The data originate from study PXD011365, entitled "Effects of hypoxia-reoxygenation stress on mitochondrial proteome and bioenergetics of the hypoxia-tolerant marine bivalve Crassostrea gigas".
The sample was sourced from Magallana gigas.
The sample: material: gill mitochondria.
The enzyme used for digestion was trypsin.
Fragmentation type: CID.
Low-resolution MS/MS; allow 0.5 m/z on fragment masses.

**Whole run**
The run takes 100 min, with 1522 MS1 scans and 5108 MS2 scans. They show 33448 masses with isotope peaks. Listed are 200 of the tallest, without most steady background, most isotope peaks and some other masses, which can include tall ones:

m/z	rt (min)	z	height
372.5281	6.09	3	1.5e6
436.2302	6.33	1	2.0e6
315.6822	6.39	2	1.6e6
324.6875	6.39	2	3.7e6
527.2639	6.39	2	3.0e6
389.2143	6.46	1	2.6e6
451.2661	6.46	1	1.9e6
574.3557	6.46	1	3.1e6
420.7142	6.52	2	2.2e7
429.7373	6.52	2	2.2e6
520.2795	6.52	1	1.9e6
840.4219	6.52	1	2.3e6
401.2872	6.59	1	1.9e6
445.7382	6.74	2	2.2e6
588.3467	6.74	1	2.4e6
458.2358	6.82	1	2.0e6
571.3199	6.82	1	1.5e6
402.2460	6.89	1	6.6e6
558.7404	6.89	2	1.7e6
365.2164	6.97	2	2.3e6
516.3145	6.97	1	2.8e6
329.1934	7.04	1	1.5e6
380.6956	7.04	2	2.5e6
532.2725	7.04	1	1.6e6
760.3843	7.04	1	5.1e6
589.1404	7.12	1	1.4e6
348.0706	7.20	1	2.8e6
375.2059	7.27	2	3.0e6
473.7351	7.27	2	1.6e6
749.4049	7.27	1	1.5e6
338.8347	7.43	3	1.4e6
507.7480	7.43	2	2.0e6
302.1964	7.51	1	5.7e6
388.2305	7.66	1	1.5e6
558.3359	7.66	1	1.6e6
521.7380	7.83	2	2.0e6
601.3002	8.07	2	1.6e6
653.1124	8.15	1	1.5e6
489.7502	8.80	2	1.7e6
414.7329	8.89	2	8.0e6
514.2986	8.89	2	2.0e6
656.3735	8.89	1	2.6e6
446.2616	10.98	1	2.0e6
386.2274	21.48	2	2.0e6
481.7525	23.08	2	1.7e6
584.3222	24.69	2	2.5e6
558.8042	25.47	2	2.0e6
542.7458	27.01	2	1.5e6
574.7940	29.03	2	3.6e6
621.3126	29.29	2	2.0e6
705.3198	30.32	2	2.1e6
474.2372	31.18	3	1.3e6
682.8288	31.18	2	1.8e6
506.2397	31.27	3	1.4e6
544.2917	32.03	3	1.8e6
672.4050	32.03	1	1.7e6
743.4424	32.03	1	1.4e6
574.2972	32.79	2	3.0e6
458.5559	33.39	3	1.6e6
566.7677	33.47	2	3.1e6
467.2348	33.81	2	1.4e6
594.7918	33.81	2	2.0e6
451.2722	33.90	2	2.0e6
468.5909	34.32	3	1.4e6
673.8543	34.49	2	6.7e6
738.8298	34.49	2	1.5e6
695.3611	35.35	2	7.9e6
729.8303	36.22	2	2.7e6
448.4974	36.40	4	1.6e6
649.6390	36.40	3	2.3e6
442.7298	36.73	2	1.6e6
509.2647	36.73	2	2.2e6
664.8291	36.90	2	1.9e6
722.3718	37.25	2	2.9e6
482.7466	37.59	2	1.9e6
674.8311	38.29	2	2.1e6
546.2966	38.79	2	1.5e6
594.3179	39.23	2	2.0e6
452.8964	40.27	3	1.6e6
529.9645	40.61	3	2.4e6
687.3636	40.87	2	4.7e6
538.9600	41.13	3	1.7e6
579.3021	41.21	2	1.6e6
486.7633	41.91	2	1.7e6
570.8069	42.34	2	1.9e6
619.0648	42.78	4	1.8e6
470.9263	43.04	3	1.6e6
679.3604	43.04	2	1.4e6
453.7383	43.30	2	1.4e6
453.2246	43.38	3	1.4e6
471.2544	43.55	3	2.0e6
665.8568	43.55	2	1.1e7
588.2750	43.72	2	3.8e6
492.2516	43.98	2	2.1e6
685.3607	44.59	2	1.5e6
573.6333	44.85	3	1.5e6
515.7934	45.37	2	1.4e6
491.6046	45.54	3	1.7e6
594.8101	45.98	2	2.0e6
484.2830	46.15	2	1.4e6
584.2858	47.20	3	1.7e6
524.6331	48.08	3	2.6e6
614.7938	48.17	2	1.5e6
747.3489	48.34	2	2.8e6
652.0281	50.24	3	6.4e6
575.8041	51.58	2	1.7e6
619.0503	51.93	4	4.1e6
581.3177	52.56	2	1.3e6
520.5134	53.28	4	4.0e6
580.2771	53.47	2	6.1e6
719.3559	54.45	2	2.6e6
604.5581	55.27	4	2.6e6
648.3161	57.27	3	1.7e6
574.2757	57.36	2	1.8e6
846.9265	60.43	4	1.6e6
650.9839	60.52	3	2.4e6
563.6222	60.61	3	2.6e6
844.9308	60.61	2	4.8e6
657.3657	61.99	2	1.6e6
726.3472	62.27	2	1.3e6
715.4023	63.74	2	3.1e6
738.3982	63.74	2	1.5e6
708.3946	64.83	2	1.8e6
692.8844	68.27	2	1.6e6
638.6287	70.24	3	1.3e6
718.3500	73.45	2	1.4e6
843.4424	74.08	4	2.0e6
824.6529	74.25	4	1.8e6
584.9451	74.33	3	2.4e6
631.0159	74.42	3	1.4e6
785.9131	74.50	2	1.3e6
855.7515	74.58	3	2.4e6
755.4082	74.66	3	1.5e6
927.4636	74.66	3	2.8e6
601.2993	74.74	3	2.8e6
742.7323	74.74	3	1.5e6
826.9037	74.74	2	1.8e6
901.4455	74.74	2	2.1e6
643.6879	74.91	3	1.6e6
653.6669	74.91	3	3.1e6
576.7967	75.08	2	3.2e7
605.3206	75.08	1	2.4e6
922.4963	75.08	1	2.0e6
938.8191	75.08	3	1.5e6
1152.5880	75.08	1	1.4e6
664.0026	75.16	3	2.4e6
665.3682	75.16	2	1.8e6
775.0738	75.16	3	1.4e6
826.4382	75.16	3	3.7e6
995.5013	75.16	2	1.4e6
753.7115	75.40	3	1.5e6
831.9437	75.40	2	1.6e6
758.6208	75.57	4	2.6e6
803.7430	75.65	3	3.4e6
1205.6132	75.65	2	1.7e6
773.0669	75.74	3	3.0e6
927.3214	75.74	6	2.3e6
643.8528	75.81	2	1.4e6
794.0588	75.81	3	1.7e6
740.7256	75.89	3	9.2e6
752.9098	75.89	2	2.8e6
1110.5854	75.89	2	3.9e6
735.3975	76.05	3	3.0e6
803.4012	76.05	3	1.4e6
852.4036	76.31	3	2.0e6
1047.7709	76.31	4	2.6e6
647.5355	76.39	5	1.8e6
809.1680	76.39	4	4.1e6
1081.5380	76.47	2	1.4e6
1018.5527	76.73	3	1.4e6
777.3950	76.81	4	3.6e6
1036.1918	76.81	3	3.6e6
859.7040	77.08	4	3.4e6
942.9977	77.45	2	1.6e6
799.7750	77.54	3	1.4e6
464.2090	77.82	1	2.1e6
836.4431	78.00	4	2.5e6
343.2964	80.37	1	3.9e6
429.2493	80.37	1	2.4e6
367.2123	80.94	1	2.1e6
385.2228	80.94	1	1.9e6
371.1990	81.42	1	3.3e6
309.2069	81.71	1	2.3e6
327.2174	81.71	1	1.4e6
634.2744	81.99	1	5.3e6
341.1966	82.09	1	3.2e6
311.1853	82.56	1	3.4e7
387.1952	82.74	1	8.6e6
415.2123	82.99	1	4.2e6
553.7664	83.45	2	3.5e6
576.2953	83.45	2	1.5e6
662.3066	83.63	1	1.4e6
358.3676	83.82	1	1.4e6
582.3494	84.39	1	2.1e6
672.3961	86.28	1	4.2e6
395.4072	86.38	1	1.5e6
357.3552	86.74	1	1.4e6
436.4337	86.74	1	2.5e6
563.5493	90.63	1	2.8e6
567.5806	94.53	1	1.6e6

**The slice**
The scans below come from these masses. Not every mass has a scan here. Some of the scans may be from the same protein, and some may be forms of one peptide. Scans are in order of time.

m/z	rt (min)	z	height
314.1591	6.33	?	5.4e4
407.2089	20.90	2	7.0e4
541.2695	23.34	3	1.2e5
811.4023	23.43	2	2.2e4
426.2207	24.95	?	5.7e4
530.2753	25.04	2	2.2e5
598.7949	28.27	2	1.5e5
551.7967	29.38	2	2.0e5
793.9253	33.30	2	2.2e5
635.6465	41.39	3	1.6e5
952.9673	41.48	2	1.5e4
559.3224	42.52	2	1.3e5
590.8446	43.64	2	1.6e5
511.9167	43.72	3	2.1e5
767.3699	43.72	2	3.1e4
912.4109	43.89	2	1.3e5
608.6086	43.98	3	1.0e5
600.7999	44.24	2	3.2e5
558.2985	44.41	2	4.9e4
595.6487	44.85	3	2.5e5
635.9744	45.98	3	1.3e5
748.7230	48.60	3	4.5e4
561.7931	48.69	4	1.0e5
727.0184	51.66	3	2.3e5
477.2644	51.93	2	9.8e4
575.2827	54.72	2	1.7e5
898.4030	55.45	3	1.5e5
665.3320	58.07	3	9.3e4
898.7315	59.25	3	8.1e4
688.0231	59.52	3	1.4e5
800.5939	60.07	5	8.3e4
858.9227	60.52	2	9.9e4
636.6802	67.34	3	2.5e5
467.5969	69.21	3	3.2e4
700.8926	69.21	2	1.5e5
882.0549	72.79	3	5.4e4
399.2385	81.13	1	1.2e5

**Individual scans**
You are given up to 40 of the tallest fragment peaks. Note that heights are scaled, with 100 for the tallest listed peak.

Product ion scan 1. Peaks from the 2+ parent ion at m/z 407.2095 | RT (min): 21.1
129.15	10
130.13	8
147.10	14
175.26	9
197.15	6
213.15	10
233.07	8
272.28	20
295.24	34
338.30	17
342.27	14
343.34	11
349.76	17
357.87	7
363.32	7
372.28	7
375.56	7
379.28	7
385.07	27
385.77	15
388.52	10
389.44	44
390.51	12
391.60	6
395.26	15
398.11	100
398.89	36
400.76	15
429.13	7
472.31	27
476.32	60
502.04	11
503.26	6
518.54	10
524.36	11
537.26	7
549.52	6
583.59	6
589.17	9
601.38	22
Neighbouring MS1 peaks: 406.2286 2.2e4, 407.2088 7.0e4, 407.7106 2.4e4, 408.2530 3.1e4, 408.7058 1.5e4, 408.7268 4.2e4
Top candidate: DPESLPR
Certainty: firm, 99%
From: Basement membrane-specific heparan sulfate proteoglycan core protein (CGI_10025660, K1R6E6, Magallana gigas)
Assignments: 175.26 is y1 | 213.15 is b2 | 272.28 is y2 | 342.27 is b3 | 349.76 is y6++ | 385.07 is y3 | 398.11 is precursor-H2O++ | 429.13 is b4 | 472.31 is y4 | 524.36 is b5-H2O | 601.38 is y5

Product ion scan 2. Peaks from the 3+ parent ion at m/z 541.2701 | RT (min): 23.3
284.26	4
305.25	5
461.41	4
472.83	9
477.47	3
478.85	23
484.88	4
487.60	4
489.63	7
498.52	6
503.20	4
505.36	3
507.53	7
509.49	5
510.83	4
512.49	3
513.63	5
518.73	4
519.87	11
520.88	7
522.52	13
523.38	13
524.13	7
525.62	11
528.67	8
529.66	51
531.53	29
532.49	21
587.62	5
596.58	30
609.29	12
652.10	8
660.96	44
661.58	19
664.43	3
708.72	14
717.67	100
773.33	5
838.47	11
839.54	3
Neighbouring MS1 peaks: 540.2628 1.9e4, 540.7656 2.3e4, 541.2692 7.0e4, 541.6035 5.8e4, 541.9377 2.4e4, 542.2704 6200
Top candidate: STLENRPNTPSSYR
Certainty: good, 90%
From: Basement membrane-specific heparan sulfate proteoglycan core protein (CGI_10025660, K1R6E6, Magallana gigas)
Assignments: 284.26 is b3-H2O | 305.25 is y5++ | 461.41 is y8++ | 478.85 is y12+++ | 507.53 is b9++ | 596.58 is y10++ | 609.29 is y5 | 660.96 is y11++ | 717.67 is y12++

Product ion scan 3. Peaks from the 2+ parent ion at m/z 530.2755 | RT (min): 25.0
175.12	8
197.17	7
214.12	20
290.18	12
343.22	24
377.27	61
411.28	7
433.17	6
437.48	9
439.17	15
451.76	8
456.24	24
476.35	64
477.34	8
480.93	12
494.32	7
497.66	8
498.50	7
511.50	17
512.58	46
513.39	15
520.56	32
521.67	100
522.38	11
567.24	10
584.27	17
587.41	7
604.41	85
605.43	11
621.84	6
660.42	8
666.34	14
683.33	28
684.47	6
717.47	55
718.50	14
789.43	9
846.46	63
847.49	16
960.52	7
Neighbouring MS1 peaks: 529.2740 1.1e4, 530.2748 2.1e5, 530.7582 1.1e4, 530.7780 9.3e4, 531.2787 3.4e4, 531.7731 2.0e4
Top candidate: VNELQVSDR
Certainty: firm, 99%
From: Dolichyl-diphosphooligosaccharide--protein glycosyltransferase subunit 1 (A0A8W8LRU3, Magallana gigas)
Assignments: 175.12 is y1 | 197.17 is b2-NH3 | 214.12 is b2 | 290.18 is y2 | 343.22 is b3 | 377.27 is y3 | 439.17 is b4-NH3 | 456.24 is b4 | 476.35 is y4 | 477.34 is y4 isotope | 480.93 is y8++ | 521.67 is precursor-H2O++ | 567.24 is b5-NH3 | 584.27 is b5 | 587.41 is y5-NH3 | 604.41 is y5 | 605.43 is y5 isotope | 666.34 is b6-NH3 | 683.33 is b6 | 684.47 is b6 isotope | 717.47 is y6 | 718.50 is y6 isotope | 846.46 is y7 | 847.49 is y7 isotope | 960.52 is y8

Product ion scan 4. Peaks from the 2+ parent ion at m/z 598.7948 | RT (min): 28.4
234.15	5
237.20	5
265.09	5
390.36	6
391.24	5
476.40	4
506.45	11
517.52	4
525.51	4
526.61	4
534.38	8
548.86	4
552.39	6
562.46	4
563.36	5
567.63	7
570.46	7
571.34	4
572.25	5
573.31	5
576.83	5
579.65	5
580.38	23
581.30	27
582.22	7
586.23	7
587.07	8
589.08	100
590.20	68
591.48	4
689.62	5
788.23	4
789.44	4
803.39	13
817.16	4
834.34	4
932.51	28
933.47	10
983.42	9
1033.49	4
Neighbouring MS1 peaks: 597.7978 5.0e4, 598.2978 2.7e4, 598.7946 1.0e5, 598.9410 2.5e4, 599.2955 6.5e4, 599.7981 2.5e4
Top candidate: YTENVNLESK
Certainty: firm, 99%
From: P-type domain-containing protein (A0A8W8IXY4, Magallana gigas)
Assignments: 234.15 is y2 | 237.20 is a2 | 265.09 is b2 | 572.25 is y5-H2O | 803.39 is y7 | 834.34 is b7 | 932.51 is y8 | 933.47 is y8 isotope

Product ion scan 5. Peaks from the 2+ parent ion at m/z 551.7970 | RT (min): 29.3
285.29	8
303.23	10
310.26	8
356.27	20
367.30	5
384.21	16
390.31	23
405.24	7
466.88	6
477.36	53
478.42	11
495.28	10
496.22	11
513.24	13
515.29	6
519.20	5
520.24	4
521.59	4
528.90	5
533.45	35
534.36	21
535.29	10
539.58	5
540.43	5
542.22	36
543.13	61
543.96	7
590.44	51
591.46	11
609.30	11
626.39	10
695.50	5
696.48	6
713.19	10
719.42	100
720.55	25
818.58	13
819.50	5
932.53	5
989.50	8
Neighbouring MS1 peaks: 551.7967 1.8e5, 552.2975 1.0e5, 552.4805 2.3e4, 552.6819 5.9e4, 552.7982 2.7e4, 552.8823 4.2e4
Top candidate: IGNVELSSGAR
Certainty: firm, 99%
From: Basement membrane-specific heparan sulfate proteoglycan core protein (CGI_10025660, K1R6E6, Magallana gigas)
Assignments: 303.23 is y3 | 356.27 is a4 | 367.30 is b4-NH3 | 384.21 is b4 | 390.31 is y4 | 466.88 is y9++ | 477.36 is y5 | 478.42 is y5 isotope | 495.28 is b5-H2O or y10++ | 496.22 is b5-NH3 | 513.24 is b5 | 543.13 is precursor-H2O++ | 590.44 is y6 | 591.46 is y6 isotope | 609.30 is b6-NH3 | 626.39 is b6 | 695.50 is b7-H2O | 696.48 is b7-NH3 | 713.19 is b7 | 719.42 is y7 | 720.55 is y7 isotope | 818.58 is y8 | 819.50 is y8 isotope | 932.53 is y9 | 989.50 is y10

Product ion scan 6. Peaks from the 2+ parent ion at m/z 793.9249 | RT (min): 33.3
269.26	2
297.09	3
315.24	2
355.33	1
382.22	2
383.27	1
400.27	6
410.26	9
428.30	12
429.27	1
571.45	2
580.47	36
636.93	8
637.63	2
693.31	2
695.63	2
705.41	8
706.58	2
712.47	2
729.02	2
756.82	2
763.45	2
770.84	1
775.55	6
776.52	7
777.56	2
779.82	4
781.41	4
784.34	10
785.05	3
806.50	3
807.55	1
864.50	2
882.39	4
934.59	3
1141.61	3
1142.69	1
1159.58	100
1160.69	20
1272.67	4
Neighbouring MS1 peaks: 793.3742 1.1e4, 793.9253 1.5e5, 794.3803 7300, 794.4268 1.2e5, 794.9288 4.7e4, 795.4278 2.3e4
Top candidate: GGSIIPQQTPSTTTAK
Certainty: good, 90%
From: P-type domain-containing protein (A0A8W8IXY4, Magallana gigas)
Assignments: 297.09 is b4-H2O | 315.24 is b4 | 400.27 is a5 | 410.26 is b5-H2O | 428.30 is b5 | 429.27 is b5 isotope | 580.47 is y11++ | 636.93 is y12++ | 693.31 is y13++ | 705.41 is y7 | 706.58 is y7 isotope | 763.45 is b8-H2O | 781.41 is b8 | 785.05 is precursor-H2O++ | 806.50 is y8 | 807.55 is y8 isotope | 864.50 is b9-H2O | 882.39 is b9 | 934.59 is y9 | 1141.61 is y11-H2O | 1159.58 is y11 | 1160.69 is y11 isotope | 1272.67 is y12

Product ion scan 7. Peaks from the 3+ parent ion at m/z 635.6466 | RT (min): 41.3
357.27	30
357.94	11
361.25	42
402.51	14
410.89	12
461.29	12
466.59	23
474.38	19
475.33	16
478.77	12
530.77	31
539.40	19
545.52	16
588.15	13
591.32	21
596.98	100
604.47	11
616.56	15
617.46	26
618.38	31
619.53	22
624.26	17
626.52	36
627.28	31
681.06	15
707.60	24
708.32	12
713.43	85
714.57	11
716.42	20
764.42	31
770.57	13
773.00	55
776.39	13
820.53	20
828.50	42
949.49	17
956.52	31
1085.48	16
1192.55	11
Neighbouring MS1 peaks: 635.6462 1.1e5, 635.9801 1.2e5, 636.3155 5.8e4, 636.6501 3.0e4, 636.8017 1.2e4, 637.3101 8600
Top candidate: NHNGIGNIEQDPAALGER
Certainty: firm, 99%
From: P-type domain-containing protein (A0A8W8IXY4, Magallana gigas)
Assignments: 357.27 is y7++ | 361.25 is y3 | 410.89 is b8++ | 474.38 is y4 | 478.77 is y9++ | 539.40 is b10++ | 545.52 is y5 | 596.98 is b11++ | 681.06 is b13++ | 707.60 is b14-H2O++ | 713.43 is y7 | 714.57 is y7 isotope | 716.42 is b14++ | 770.57 is y15++ | 773.00 is b15++ | 820.53 is b8 | 828.50 is y8 | 949.49 is b9 | 956.52 is y9 | 1085.48 is y10 | 1192.55 is b11

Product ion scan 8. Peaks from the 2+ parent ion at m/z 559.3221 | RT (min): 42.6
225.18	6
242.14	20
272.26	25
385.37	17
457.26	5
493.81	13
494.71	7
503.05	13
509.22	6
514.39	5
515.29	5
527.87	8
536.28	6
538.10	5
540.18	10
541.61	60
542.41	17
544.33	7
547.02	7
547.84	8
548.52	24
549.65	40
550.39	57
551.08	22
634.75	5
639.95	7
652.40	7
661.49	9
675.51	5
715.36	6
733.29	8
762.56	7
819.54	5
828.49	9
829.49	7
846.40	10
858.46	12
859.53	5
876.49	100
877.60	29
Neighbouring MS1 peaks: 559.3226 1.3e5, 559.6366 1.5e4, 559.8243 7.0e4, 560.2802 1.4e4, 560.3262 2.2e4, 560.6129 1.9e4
Top candidate: IQGGTLYIPR
Certainty: firm, 99%
From: Basement membrane-specific heparan sulfate proteoglycan core protein (CGI_10025660, K1R6E6, Magallana gigas)
Assignments: 225.18 is b2-NH3 | 242.14 is b2 | 272.26 is y2 | 385.37 is y3 | 457.26 is b5 | 493.81 is y9-H2O++ | 503.05 is y9++ | 548.52 is y4 | 550.39 is precursor-H2O++ | 661.49 is y5 | 715.36 is b7-H2O | 733.29 is b7 | 762.56 is y6 | 819.54 is y7 | 828.49 is b8-H2O | 846.40 is b8 | 858.46 is y8-H2O | 876.49 is y8 | 877.60 is y8 isotope

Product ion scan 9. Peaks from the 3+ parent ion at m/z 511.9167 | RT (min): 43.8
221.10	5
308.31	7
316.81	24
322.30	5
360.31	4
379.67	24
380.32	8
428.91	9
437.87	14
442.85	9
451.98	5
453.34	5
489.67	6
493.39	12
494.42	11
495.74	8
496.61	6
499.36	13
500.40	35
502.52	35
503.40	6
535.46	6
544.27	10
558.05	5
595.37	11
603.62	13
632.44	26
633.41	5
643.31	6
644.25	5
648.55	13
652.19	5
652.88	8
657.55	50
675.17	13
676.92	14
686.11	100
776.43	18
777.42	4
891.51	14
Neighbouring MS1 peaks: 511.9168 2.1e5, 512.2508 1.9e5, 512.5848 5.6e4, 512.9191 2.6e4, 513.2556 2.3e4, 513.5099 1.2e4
Top candidate: YGGEHVN(+0.98)GSPFQLK
Certainty: firm, 98%
From: Filamin-B (A0A8W8IRX2, Magallana gigas)
Assignments: 221.10 is b2 | 316.81 is y5++ | 322.30 is b6++ | 360.31 is y6++ | 379.67 is b7++ | 442.85 is b9-H2O++ | 495.74 is y9++ | 500.40 is b10++ | 535.46 is y4 | 544.27 is b5 | 632.44 is y5 | 633.41 is y5 isotope | 643.31 is b6 | 648.55 is y12-H2O++ | 657.55 is y12++ | 676.92 is y13-H2O++ | 686.11 is y13++ | 776.43 is y7 | 777.42 is y7 isotope | 891.51 is y8

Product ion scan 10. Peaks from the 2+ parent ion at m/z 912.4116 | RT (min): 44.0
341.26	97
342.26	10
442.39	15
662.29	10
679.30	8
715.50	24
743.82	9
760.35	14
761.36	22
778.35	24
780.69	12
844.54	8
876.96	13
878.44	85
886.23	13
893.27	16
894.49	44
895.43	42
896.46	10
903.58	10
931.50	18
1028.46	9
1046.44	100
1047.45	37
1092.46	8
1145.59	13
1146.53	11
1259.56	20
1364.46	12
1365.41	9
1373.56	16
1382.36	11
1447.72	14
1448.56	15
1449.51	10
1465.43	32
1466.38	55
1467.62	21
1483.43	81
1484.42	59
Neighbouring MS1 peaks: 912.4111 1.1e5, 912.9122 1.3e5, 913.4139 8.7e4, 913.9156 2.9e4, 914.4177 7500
Top candidate: TYDANNVDSESWTPPK
Certainty: firm, 99%
From: NAD(P)H oxidase (H2O2-forming) (A0A8W8I9Z0, Magallana gigas)
Assignments: 341.26 is y3 | 442.39 is y4 | 662.29 is b6-NH3 | 679.30 is b6 | 715.50 is y6 | 760.35 is b7-H2O | 761.36 is b7-NH3 | 778.35 is b7 | 780.69 is y14++ | 844.54 is y7 | 893.27 is b8 | 903.58 is precursor-H2O++ | 931.50 is y8 | 1028.46 is y9-H2O | 1046.44 is y9 | 1047.45 is y9 isotope | 1092.46 is b10-NH3 | 1145.59 is y10 | 1146.53 is y10 isotope | 1259.56 is y11 | 1364.46 is b12-H2O | 1365.41 is b12-H2O isotope | 1373.56 is y12

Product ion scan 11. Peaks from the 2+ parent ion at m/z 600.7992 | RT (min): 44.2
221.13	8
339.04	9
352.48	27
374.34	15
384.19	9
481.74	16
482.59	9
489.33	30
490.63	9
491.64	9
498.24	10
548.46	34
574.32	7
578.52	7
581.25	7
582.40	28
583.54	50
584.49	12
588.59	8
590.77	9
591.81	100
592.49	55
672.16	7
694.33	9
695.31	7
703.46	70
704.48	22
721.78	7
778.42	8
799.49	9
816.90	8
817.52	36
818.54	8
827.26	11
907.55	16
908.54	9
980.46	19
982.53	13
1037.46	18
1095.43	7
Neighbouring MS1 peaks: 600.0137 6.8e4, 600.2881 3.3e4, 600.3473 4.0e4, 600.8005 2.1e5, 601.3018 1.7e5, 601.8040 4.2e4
Top candidate: YGYNTLDNLK
Certainty: firm, 99%
From: P-type domain-containing protein (A0A8W8IXY4, Magallana gigas)
Assignments: 221.13 is b2 | 352.48 is y6++ | 374.34 is y3 | 384.19 is b3 | 489.33 is y4 | 498.24 is b4 | 581.25 is b5-H2O | 591.81 is precursor-H2O++ | 694.33 is b6-H2O | 703.46 is y6 | 704.48 is y6 isotope | 799.49 is y7-H2O | 817.52 is y7 | 818.54 is y7 isotope | 827.26 is b7 | 980.46 is y8 | 1037.46 is b9-NH3 or y9

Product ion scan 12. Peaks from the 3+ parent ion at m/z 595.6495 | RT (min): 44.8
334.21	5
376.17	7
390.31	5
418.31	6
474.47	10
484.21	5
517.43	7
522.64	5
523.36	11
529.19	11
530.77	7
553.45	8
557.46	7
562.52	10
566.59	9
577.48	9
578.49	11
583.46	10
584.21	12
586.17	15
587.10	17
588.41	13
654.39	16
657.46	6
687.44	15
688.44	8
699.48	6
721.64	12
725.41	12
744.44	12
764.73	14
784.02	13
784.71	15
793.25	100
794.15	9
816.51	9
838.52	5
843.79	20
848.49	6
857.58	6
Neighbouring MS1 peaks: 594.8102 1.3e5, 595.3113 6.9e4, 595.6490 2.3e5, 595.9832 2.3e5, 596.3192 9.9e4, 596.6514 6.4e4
Top candidate: VTGPGVEHGILATYQSR
Certainty: firm, 99%
From: Filamin-B (A0A8W8IRX2, Magallana gigas)
Assignments: 390.31 is y3 | 474.47 is b10++ | 529.19 is y15+++ | 530.77 is b11++ | 553.45 is y4 | 557.46 is b12-H2O++ | 566.59 is b12++ | 654.39 is y5 | 687.44 is y12++ | 725.41 is y6 | 764.73 is y14++ | 793.25 is y15++ | 838.52 is y7 | 843.79 is y16++

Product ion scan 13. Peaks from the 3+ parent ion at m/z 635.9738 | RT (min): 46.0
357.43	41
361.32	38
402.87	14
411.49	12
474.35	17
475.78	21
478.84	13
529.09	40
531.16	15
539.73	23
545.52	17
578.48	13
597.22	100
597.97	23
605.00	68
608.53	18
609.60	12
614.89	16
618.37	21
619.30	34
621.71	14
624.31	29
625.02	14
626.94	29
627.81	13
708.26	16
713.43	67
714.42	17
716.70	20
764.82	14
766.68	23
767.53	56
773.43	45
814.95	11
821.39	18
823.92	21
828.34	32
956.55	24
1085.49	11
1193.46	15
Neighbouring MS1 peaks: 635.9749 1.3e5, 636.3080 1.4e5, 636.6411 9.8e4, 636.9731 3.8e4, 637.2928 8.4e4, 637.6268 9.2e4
Relative to scan 7, the neutral mass is about 0.98 Da heavier. The peaks in common include scan 7's y3, y4, y5, y7, y7++, y9, y9++ and y10.
Top candidate: NHN(+0.98)GIGNIEQDPAALGER
Certainty: fair, 65%
Other candidates: NHNGIGN(+0.98)IEQDPAALGER (speculative, 10%); N(+0.98)HNGIGNIEQDPAALGER (speculative, 10%)
Positional isomers that this scan does not fully resolve.
From: P-type domain-containing protein (A0A8W8IXY4, Magallana gigas)
Assignments (top candidate): 357.43 is y7++ | 361.32 is y3 | 411.49 is b8++ | 474.35 is y4 | 475.78 is b9++ | 478.84 is y9++ | 539.73 is b10++ | 545.52 is y5 | 597.22 is b11++ | 713.43 is y7 | 714.42 is y7 isotope | 716.70 is b14++ | 773.43 is b15++ | 821.39 is b8 | 828.34 is y8 or y16++ | 956.55 is y9 | 1085.49 is y10 | 1193.46 is b11

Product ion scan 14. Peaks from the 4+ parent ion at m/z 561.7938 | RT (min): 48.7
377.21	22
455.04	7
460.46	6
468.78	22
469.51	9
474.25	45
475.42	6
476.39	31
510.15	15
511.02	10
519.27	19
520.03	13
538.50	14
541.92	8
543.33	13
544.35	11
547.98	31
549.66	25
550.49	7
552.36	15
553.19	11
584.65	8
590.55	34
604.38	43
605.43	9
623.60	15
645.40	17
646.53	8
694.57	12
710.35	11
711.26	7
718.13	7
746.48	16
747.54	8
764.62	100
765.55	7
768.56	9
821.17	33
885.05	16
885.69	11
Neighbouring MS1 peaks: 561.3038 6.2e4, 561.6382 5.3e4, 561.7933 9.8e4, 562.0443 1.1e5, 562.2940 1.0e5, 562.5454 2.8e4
Compared with scan 3, the neutral mass is about 1184.61 Da heavier. Recurring here: scan 3's y3, y4 and y5.
Top candidate: LKNEGSDLAEKVNELQVSDR
Certainty: good, 90%
From: Dolichyl-diphosphooligosaccharide--protein glycosyltransferase subunit 1 (A0A8W8LRU3, Magallana gigas)
Assignments: 377.21 is y3 | 476.39 is y4 | 510.15 is b14+++ | 547.98 is b15+++ | 590.55 is b16+++ | 604.38 is y5 | 605.43 is y5 isotope | 623.60 is b17+++ | 694.57 is y12++ | 764.62 is b14++ | 821.17 is b15++ | 885.05 is b16++

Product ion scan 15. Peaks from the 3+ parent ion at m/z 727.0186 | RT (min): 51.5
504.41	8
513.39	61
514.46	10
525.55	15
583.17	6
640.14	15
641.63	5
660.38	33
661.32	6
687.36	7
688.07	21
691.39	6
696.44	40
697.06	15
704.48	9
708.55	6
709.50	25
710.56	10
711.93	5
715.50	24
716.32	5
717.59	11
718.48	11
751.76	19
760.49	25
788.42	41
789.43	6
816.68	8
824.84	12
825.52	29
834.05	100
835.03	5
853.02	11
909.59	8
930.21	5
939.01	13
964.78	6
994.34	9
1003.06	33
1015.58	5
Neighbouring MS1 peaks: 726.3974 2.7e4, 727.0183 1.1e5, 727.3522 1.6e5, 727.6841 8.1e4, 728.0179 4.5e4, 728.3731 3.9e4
Top candidate: NHPFNPDNLDNLQM(+15.99)PLQR
Certainty: firm, 99%
From: NAD(P)H oxidase (H2O2-forming) (A0A8W8I9Z0, Magallana gigas)
Assignments: 513.39 is y4 | 514.46 is y4 isotope | 525.55 is b9++ | 640.14 is b11++ | 660.38 is y5 | 661.32 is y5 isotope | 687.36 is b12-H2O++ | 696.44 is b12++ | 760.49 is b13++ | 788.42 is y6 | 789.43 is y6 isotope | 824.84 is b14-H2O++ | 834.05 is b14++ | 939.01 is b16++ | 964.78 is y16++ | 1003.06 is b17++ | 1015.58 is y8

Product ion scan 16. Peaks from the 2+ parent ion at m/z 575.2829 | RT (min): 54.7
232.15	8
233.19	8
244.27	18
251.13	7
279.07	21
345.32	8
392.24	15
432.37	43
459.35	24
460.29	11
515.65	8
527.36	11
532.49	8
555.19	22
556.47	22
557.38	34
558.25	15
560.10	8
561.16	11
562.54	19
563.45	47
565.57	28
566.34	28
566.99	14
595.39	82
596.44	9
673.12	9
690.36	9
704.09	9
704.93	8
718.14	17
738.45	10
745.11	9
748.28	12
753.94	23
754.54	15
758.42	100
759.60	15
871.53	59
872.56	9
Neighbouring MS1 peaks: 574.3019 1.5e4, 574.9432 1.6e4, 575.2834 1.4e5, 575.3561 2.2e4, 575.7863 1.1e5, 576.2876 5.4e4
Top candidate: YDIYYSLGR
Certainty: firm, 99%
From: Basement membrane-specific heparan sulfate proteoglycan core protein (CGI_10025660, K1R6E6, Magallana gigas)
Assignments: 232.15 is y2 | 251.13 is a2 | 279.07 is b2 | 345.32 is y3 | 392.24 is b3 | 432.37 is y4 | 555.19 is b4 | 595.39 is y5 | 596.44 is y5 isotope | 690.36 is a5 | 758.42 is y6 | 759.60 is y6 isotope | 871.53 is y7 | 872.56 is y7 isotope

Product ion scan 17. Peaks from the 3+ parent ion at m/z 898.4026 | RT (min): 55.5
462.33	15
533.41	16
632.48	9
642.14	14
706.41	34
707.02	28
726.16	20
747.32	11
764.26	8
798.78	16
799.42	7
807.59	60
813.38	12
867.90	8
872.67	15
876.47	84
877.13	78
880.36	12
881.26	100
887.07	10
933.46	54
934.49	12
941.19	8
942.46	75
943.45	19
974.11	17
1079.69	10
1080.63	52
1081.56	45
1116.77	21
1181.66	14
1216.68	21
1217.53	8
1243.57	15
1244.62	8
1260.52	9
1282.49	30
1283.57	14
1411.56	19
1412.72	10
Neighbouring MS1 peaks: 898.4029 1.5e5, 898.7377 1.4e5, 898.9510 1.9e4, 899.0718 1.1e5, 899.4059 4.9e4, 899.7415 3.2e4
Top candidate: NHNGINYEPQDPAYFGEDVAEASR
Certainty: firm, 99%
From: P-type domain-containing protein (A0A8W8IXY4, Magallana gigas)
Assignments: 462.33 is y4 | 533.41 is y5 | 632.48 is y6 | 642.14 is b11++ | 706.41 is y13++ | 726.16 is b13++ | 747.32 is y7 | 764.26 is y14++ | 807.59 is b14++ | 813.38 is b7 | 876.47 is y8 | 881.26 is b15++ | 933.46 is y9 | 934.49 is y9 isotope | 941.19 is y17++ | 942.46 is b8 | 943.45 is b8 isotope | 974.11 is b17++ | 1079.69 is y19++ | 1080.63 is y10 | 1081.56 is y10 isotope | 1116.77 is b20++ | 1216.68 is b22++ | 1243.57 is y11 | 1244.62 is y11 isotope | 1260.52 is b23++ | 1282.49 is b11 | 1283.57 is b11 isotope | 1411.56 is y13 | 1412.72 is y13 isotope

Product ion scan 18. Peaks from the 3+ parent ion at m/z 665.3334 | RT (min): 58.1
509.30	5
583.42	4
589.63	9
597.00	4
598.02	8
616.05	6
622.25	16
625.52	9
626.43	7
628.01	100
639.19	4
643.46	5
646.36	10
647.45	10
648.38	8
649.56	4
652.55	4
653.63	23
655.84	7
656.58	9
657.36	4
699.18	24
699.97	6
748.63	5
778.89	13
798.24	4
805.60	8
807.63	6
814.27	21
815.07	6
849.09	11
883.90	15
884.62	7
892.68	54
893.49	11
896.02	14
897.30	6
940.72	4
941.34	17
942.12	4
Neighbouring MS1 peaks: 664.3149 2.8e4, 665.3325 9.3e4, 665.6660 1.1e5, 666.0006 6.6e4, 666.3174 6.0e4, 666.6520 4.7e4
Top candidate: LPSSNVFGFGENVHQSFK
Certainty: firm, 99%
From: P-type domain-containing protein (A0A8W8IXY4, Magallana gigas)
Assignments: 509.30 is y4 | 597.00 is y10++ | 625.52 is y11++ or b12++ | 628.01 is y17+++ | 646.36 is y5 | 699.18 is y12++ | 805.60 is y14++ | 807.63 is b15++ | 849.09 is y15++ | 892.68 is y16++ | 941.34 is y17++

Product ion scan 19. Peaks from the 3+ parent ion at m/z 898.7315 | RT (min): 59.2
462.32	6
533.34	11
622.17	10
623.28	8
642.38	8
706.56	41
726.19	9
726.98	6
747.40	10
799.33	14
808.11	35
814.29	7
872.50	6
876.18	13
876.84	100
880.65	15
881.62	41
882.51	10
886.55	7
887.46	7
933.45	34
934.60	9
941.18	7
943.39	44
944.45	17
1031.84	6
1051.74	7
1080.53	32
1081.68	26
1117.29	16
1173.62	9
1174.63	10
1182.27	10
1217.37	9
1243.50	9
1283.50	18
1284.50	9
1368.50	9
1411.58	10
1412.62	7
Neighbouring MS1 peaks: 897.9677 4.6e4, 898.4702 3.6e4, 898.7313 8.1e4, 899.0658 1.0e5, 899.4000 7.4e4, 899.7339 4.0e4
Against scan 17, the neutral mass is about 0.99 Da heavier. Shared peaks include that scan's y5, y7, y9, y10, y11, y13, y13++ and y17++.
Top candidate: NHN(+0.98)GINYEPQDPAYFGEDVAEASR
Certainty: fair, 70%
Other candidates: NHNGIN(+0.98)YEPQDPAYFGEDVAEASR (speculative, 15%); N(+0.98)HNGINYEPQDPAYFGEDVAEASR (speculative, 10%)
Positional isomers that this scan does not fully resolve.
From: P-type domain-containing protein (A0A8W8IXY4, Magallana gigas)
Assignments (top candidate): 462.32 is y4 | 533.34 is y5 | 642.38 is b11++ | 706.56 is y13++ | 726.19 is b13++ | 747.40 is y7 | 799.33 is b14-NH3++ or b14-H2O++ | 808.11 is b14++ | 814.29 is b7 | 872.50 is b15-H2O++ | 876.84 is y16++ | 881.62 is b15++ | 933.45 is y9 | 934.60 is y9 isotope | 941.18 is y17++ | 943.39 is b8 | 944.45 is b8 isotope | 1031.84 is b18++ | 1080.53 is y10 | 1117.29 is b20++ | 1217.37 is b22++ | 1243.50 is y11 | 1283.50 is b11 | 1284.50 is b11 isotope | 1411.58 is y13 | 1412.62 is y13 isotope

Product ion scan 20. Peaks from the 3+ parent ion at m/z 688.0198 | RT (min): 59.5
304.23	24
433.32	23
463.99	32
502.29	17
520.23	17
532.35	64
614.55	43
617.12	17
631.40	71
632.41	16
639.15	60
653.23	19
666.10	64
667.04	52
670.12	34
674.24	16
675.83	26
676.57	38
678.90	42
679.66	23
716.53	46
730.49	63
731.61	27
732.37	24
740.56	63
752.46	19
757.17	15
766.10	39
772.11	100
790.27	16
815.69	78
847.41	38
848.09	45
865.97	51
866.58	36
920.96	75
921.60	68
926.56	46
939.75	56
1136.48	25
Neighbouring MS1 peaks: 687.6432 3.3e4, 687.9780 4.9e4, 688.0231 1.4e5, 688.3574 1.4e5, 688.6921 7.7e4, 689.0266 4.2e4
Top candidate: SPFTSPDFKEPVVVVEER
Certainty: firm, 99%
From: P-type domain-containing protein (A0A8W8IXY4, Magallana gigas)
Assignments: 304.23 is y2 | 433.32 is y3 or b4 | 463.99 is y8++ | 502.29 is b5-H2O | 520.23 is b5 | 532.35 is y4 | 617.12 is b6 or b11++ | 631.40 is y5 | 632.41 is y5 isotope | 653.23 is y17-H2O+++ | 666.10 is y11++ | 716.53 is b13++ | 730.49 is y6 | 731.61 is y6 isotope | 757.17 is b14-H2O++ | 766.10 is b14++ | 772.11 is y13++ | 815.69 is y14++ or b15++ | 865.97 is y15++ | 926.56 is y8 | 939.75 is y16++ | 1136.48 is b10

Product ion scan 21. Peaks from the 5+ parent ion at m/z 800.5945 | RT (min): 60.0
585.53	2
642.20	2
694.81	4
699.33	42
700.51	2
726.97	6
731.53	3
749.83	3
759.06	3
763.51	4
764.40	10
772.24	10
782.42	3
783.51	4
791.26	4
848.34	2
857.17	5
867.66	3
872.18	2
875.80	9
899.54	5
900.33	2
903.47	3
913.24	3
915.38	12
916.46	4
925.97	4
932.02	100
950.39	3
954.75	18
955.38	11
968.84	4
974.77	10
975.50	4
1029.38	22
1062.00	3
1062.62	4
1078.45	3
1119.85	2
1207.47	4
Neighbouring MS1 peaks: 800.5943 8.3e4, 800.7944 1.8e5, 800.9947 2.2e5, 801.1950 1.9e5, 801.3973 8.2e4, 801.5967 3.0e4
Top candidate: SPPAYQDGVYEPAGQDRPNPFTISEIAHKGESGLGSAR
Certainty: good, 90%
From: NAD(P)H oxidase (H2O2-forming) (A0A8W8I9Z0, Magallana gigas)
Assignments: 875.80 is y25+++ | 915.38 is b9 | 974.77 is y28+++ | 1078.45 is b10 | 1207.47 is b11

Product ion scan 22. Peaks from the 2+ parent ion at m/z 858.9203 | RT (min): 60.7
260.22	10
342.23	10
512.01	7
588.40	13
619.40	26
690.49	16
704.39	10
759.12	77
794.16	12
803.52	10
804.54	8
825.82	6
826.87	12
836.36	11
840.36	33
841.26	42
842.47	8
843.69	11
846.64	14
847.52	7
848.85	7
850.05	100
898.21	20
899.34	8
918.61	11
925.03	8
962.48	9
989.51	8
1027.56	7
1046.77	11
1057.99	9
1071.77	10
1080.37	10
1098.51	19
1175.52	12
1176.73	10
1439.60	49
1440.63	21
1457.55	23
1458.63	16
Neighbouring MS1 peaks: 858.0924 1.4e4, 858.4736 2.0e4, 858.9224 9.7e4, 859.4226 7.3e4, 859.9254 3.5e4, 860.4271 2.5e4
Top candidate: TKDAPELSANAEDDLK
Certainty: good, 85%
From: Endonuclease/exonuclease/phosphatase domain-containing protein (A0A8W8NQ74, Magallana gigas)
Assignments: 260.22 is y2 | 619.40 is y5 | 690.49 is y6 | 850.05 is precursor-H2O++ | 962.48 is y9 | 1027.56 is b10 | 1080.37 is b11-H2O | 1098.51 is b11 | 1439.60 is b14-H2O | 1457.55 is b14 | 1458.63 is b14 isotope

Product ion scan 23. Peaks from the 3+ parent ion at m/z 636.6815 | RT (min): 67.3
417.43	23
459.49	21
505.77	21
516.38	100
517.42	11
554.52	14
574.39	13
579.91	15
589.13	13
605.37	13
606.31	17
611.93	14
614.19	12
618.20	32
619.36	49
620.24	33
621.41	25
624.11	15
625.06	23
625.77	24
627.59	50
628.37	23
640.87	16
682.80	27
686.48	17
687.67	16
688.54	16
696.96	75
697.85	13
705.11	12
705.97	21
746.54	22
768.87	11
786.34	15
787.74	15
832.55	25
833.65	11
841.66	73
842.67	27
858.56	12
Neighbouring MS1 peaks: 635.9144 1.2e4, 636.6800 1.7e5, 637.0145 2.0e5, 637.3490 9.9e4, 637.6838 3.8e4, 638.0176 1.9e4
Top candidate: no confident match

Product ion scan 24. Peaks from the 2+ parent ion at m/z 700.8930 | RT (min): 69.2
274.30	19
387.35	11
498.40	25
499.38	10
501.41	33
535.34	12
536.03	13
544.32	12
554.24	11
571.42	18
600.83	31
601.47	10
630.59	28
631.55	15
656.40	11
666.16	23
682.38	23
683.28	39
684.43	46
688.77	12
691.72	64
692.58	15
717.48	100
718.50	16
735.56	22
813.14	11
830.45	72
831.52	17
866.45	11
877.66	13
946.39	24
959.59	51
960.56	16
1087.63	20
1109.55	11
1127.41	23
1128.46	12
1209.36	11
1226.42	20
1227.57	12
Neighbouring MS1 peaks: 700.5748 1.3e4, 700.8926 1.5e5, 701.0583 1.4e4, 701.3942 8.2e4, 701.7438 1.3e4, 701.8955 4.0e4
Top candidate: LSIQELSENIVR
Certainty: firm, 99%
From: P-type domain-containing protein (A0A8W8IXY4, Magallana gigas)
Assignments: 274.30 is y2 | 387.35 is y3 | 501.41 is y4 | 544.32 is y9++ | 571.42 is b5 | 600.83 is y10++ | 684.43 is b6 | 691.72 is precursor-H2O++ | 717.48 is y6 | 718.50 is y6 isotope | 830.45 is y7 | 831.52 is y7 isotope | 959.59 is y8 | 960.56 is y8 isotope | 1087.63 is y9

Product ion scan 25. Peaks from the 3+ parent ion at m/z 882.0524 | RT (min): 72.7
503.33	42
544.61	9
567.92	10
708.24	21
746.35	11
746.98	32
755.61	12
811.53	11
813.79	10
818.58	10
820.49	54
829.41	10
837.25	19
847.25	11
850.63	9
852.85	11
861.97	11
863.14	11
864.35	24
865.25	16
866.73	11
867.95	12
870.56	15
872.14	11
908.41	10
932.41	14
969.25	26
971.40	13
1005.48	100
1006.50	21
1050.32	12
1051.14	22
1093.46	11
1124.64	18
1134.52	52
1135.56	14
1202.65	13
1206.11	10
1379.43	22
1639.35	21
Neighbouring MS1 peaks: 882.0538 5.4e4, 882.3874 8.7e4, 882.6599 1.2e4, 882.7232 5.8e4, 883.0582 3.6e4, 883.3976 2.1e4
Top candidate: TASGDLYWDDGESIEPSNYFYSK
Certainty: good, 90%
From: a variant or close relative of P-type domain-containing protein (A0A8W8IXY4, Magallana gigas)
Assignments: 503.33 is y8++ | 567.92 is y9++ | 708.24 is b7 | 746.98 is b14-H2O++ | 811.53 is b15-H2O++ | 818.58 is y14++ | 820.49 is b15++ | 908.41 is y7 | 969.25 is y16++ or b18++ | 1005.48 is y8 | 1006.50 is y8 isotope | 1050.32 is y17++ | 1051.14 is b19++ | 1124.64 is b20++ or b10 | 1134.52 is y9 | 1135.56 is y9 isotope | 1206.11 is b21++

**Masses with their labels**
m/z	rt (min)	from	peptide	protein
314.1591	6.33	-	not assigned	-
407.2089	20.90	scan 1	DPESLPR	Basement membrane-specific heparan sulfate proteoglycan core protein (K1R6E6)
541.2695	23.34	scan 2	STLENRPNTPSSYR	Basement membrane-specific heparan sulfate proteoglycan core protein (K1R6E6)
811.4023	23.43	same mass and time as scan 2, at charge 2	STLENRPNTPSSYR	Basement membrane-specific heparan sulfate proteoglycan core protein (K1R6E6)
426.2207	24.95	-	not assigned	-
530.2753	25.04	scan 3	VNELQVSDR	Dolichyl-diphosphooligosaccharide--protein glycosyltransferase subunit 1 (A0A8W8LRU3)
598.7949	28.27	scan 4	YTENVNLESK	P-type domain-containing protein (A0A8W8IXY4)
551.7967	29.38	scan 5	IGNVELSSGAR	Basement membrane-specific heparan sulfate proteoglycan core protein (K1R6E6)
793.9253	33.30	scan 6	GGSIIPQQTPSTTTAK	P-type domain-containing protein (A0A8W8IXY4)
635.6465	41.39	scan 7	NHNGIGNIEQDPAALGER	P-type domain-containing protein (A0A8W8IXY4)
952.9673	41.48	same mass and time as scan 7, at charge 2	NHNGIGNIEQDPAALGER	P-type domain-containing protein (A0A8W8IXY4)
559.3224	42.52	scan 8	IQGGTLYIPR	Basement membrane-specific heparan sulfate proteoglycan core protein (K1R6E6)
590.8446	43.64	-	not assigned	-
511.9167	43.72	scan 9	YGGEHVN(+0.98)GSPFQLK	Filamin-B (A0A8W8IRX2)
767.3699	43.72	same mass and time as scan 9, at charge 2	YGGEHVN(+0.98)GSPFQLK	Filamin-B (A0A8W8IRX2)
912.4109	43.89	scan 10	TYDANNVDSESWTPPK	NAD(P)H oxidase (H2O2-forming) (A0A8W8I9Z0)
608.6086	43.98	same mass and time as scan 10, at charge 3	TYDANNVDSESWTPPK	NAD(P)H oxidase (H2O2-forming) (A0A8W8I9Z0)
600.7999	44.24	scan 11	YGYNTLDNLK	P-type domain-containing protein (A0A8W8IXY4)
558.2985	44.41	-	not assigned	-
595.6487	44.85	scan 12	VTGPGVEHGILATYQSR	Filamin-B (A0A8W8IRX2)
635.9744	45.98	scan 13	NHN(+0.98)GIGNIEQDPAALGER (site uncertain)	P-type domain-containing protein (A0A8W8IXY4)
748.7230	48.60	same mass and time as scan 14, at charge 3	LKNEGSDLAEKVNELQVSDR	Dolichyl-diphosphooligosaccharide--protein glycosyltransferase subunit 1 (A0A8W8LRU3)
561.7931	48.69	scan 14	LKNEGSDLAEKVNELQVSDR	Dolichyl-diphosphooligosaccharide--protein glycosyltransferase subunit 1 (A0A8W8LRU3)
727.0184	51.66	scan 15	NHPFNPDNLDNLQM(+15.99)PLQR	NAD(P)H oxidase (H2O2-forming) (A0A8W8I9Z0)
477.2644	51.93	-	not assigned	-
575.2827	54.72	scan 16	YDIYYSLGR	Basement membrane-specific heparan sulfate proteoglycan core protein (K1R6E6)
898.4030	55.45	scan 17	NHNGINYEPQDPAYFGEDVAEASR	P-type domain-containing protein (A0A8W8IXY4)
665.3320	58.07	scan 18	LPSSNVFGFGENVHQSFK	P-type domain-containing protein (A0A8W8IXY4)
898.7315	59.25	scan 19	NHN(+0.98)GINYEPQDPAYFGEDVAEASR (site uncertain)	P-type domain-containing protein (A0A8W8IXY4)
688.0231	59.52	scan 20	SPFTSPDFKEPVVVVEER	P-type domain-containing protein (A0A8W8IXY4)
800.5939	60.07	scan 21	SPPAYQDGVYEPAGQDRPNPFTISEIAHKGESGLGSAR	NAD(P)H oxidase (H2O2-forming) (A0A8W8I9Z0)
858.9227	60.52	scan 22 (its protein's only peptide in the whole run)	TKDAPELSANAEDDLK	Endonuclease/exonuclease/phosphatase domain-containing protein (A0A8W8NQ74) (rests on one peptide)
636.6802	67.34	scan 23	not assigned	-
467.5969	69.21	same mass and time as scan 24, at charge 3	LSIQELSENIVR	P-type domain-containing protein (A0A8W8IXY4)
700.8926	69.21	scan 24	LSIQELSENIVR	P-type domain-containing protein (A0A8W8IXY4)
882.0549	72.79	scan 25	TASGDLYWDDGESIEPSNYFYSK	a variant or close relative of P-type domain-containing protein (A0A8W8IXY4)
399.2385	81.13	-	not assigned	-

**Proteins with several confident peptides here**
- Scans 1, 2, 5, 8 and 16: 5 peptides of Basement membrane-specific heparan sulfate proteoglycan core protein (CGI_10025660, K1R6E6, Magallana gigas). These scans cover residues 202-208, 1525-1533, 1625-1635, 1966-1979 and 3317-3326 of its 4465 residues.
- Scans 3 and 14: 2 peptides of Dolichyl-diphosphooligosaccharide--protein glycosyltransferase subunit 1 (A0A8W8LRU3, Magallana gigas). These scans cover residues 531-550 of its 602 residues.
- Scans 4, 6, 7, 11, 13, 17, 18, 19, 20, 24 and 25: 9 peptides of P-type domain-containing protein (A0A8W8IXY4, Magallana gigas) or of its close relatives.
- Scans 9 and 12: 2 peptides of Filamin-B (A0A8W8IRX2, Magallana gigas). These scans cover residues 717-730 and 742-758 of its 861 residues.
- Scans 10, 15 and 21: 3 peptides of NAD(P)H oxidase (H2O2-forming) (A0A8W8I9Z0, Magallana gigas). These scans cover residues 62-99, 136-153 and 1369-1384 of its 1573 residues.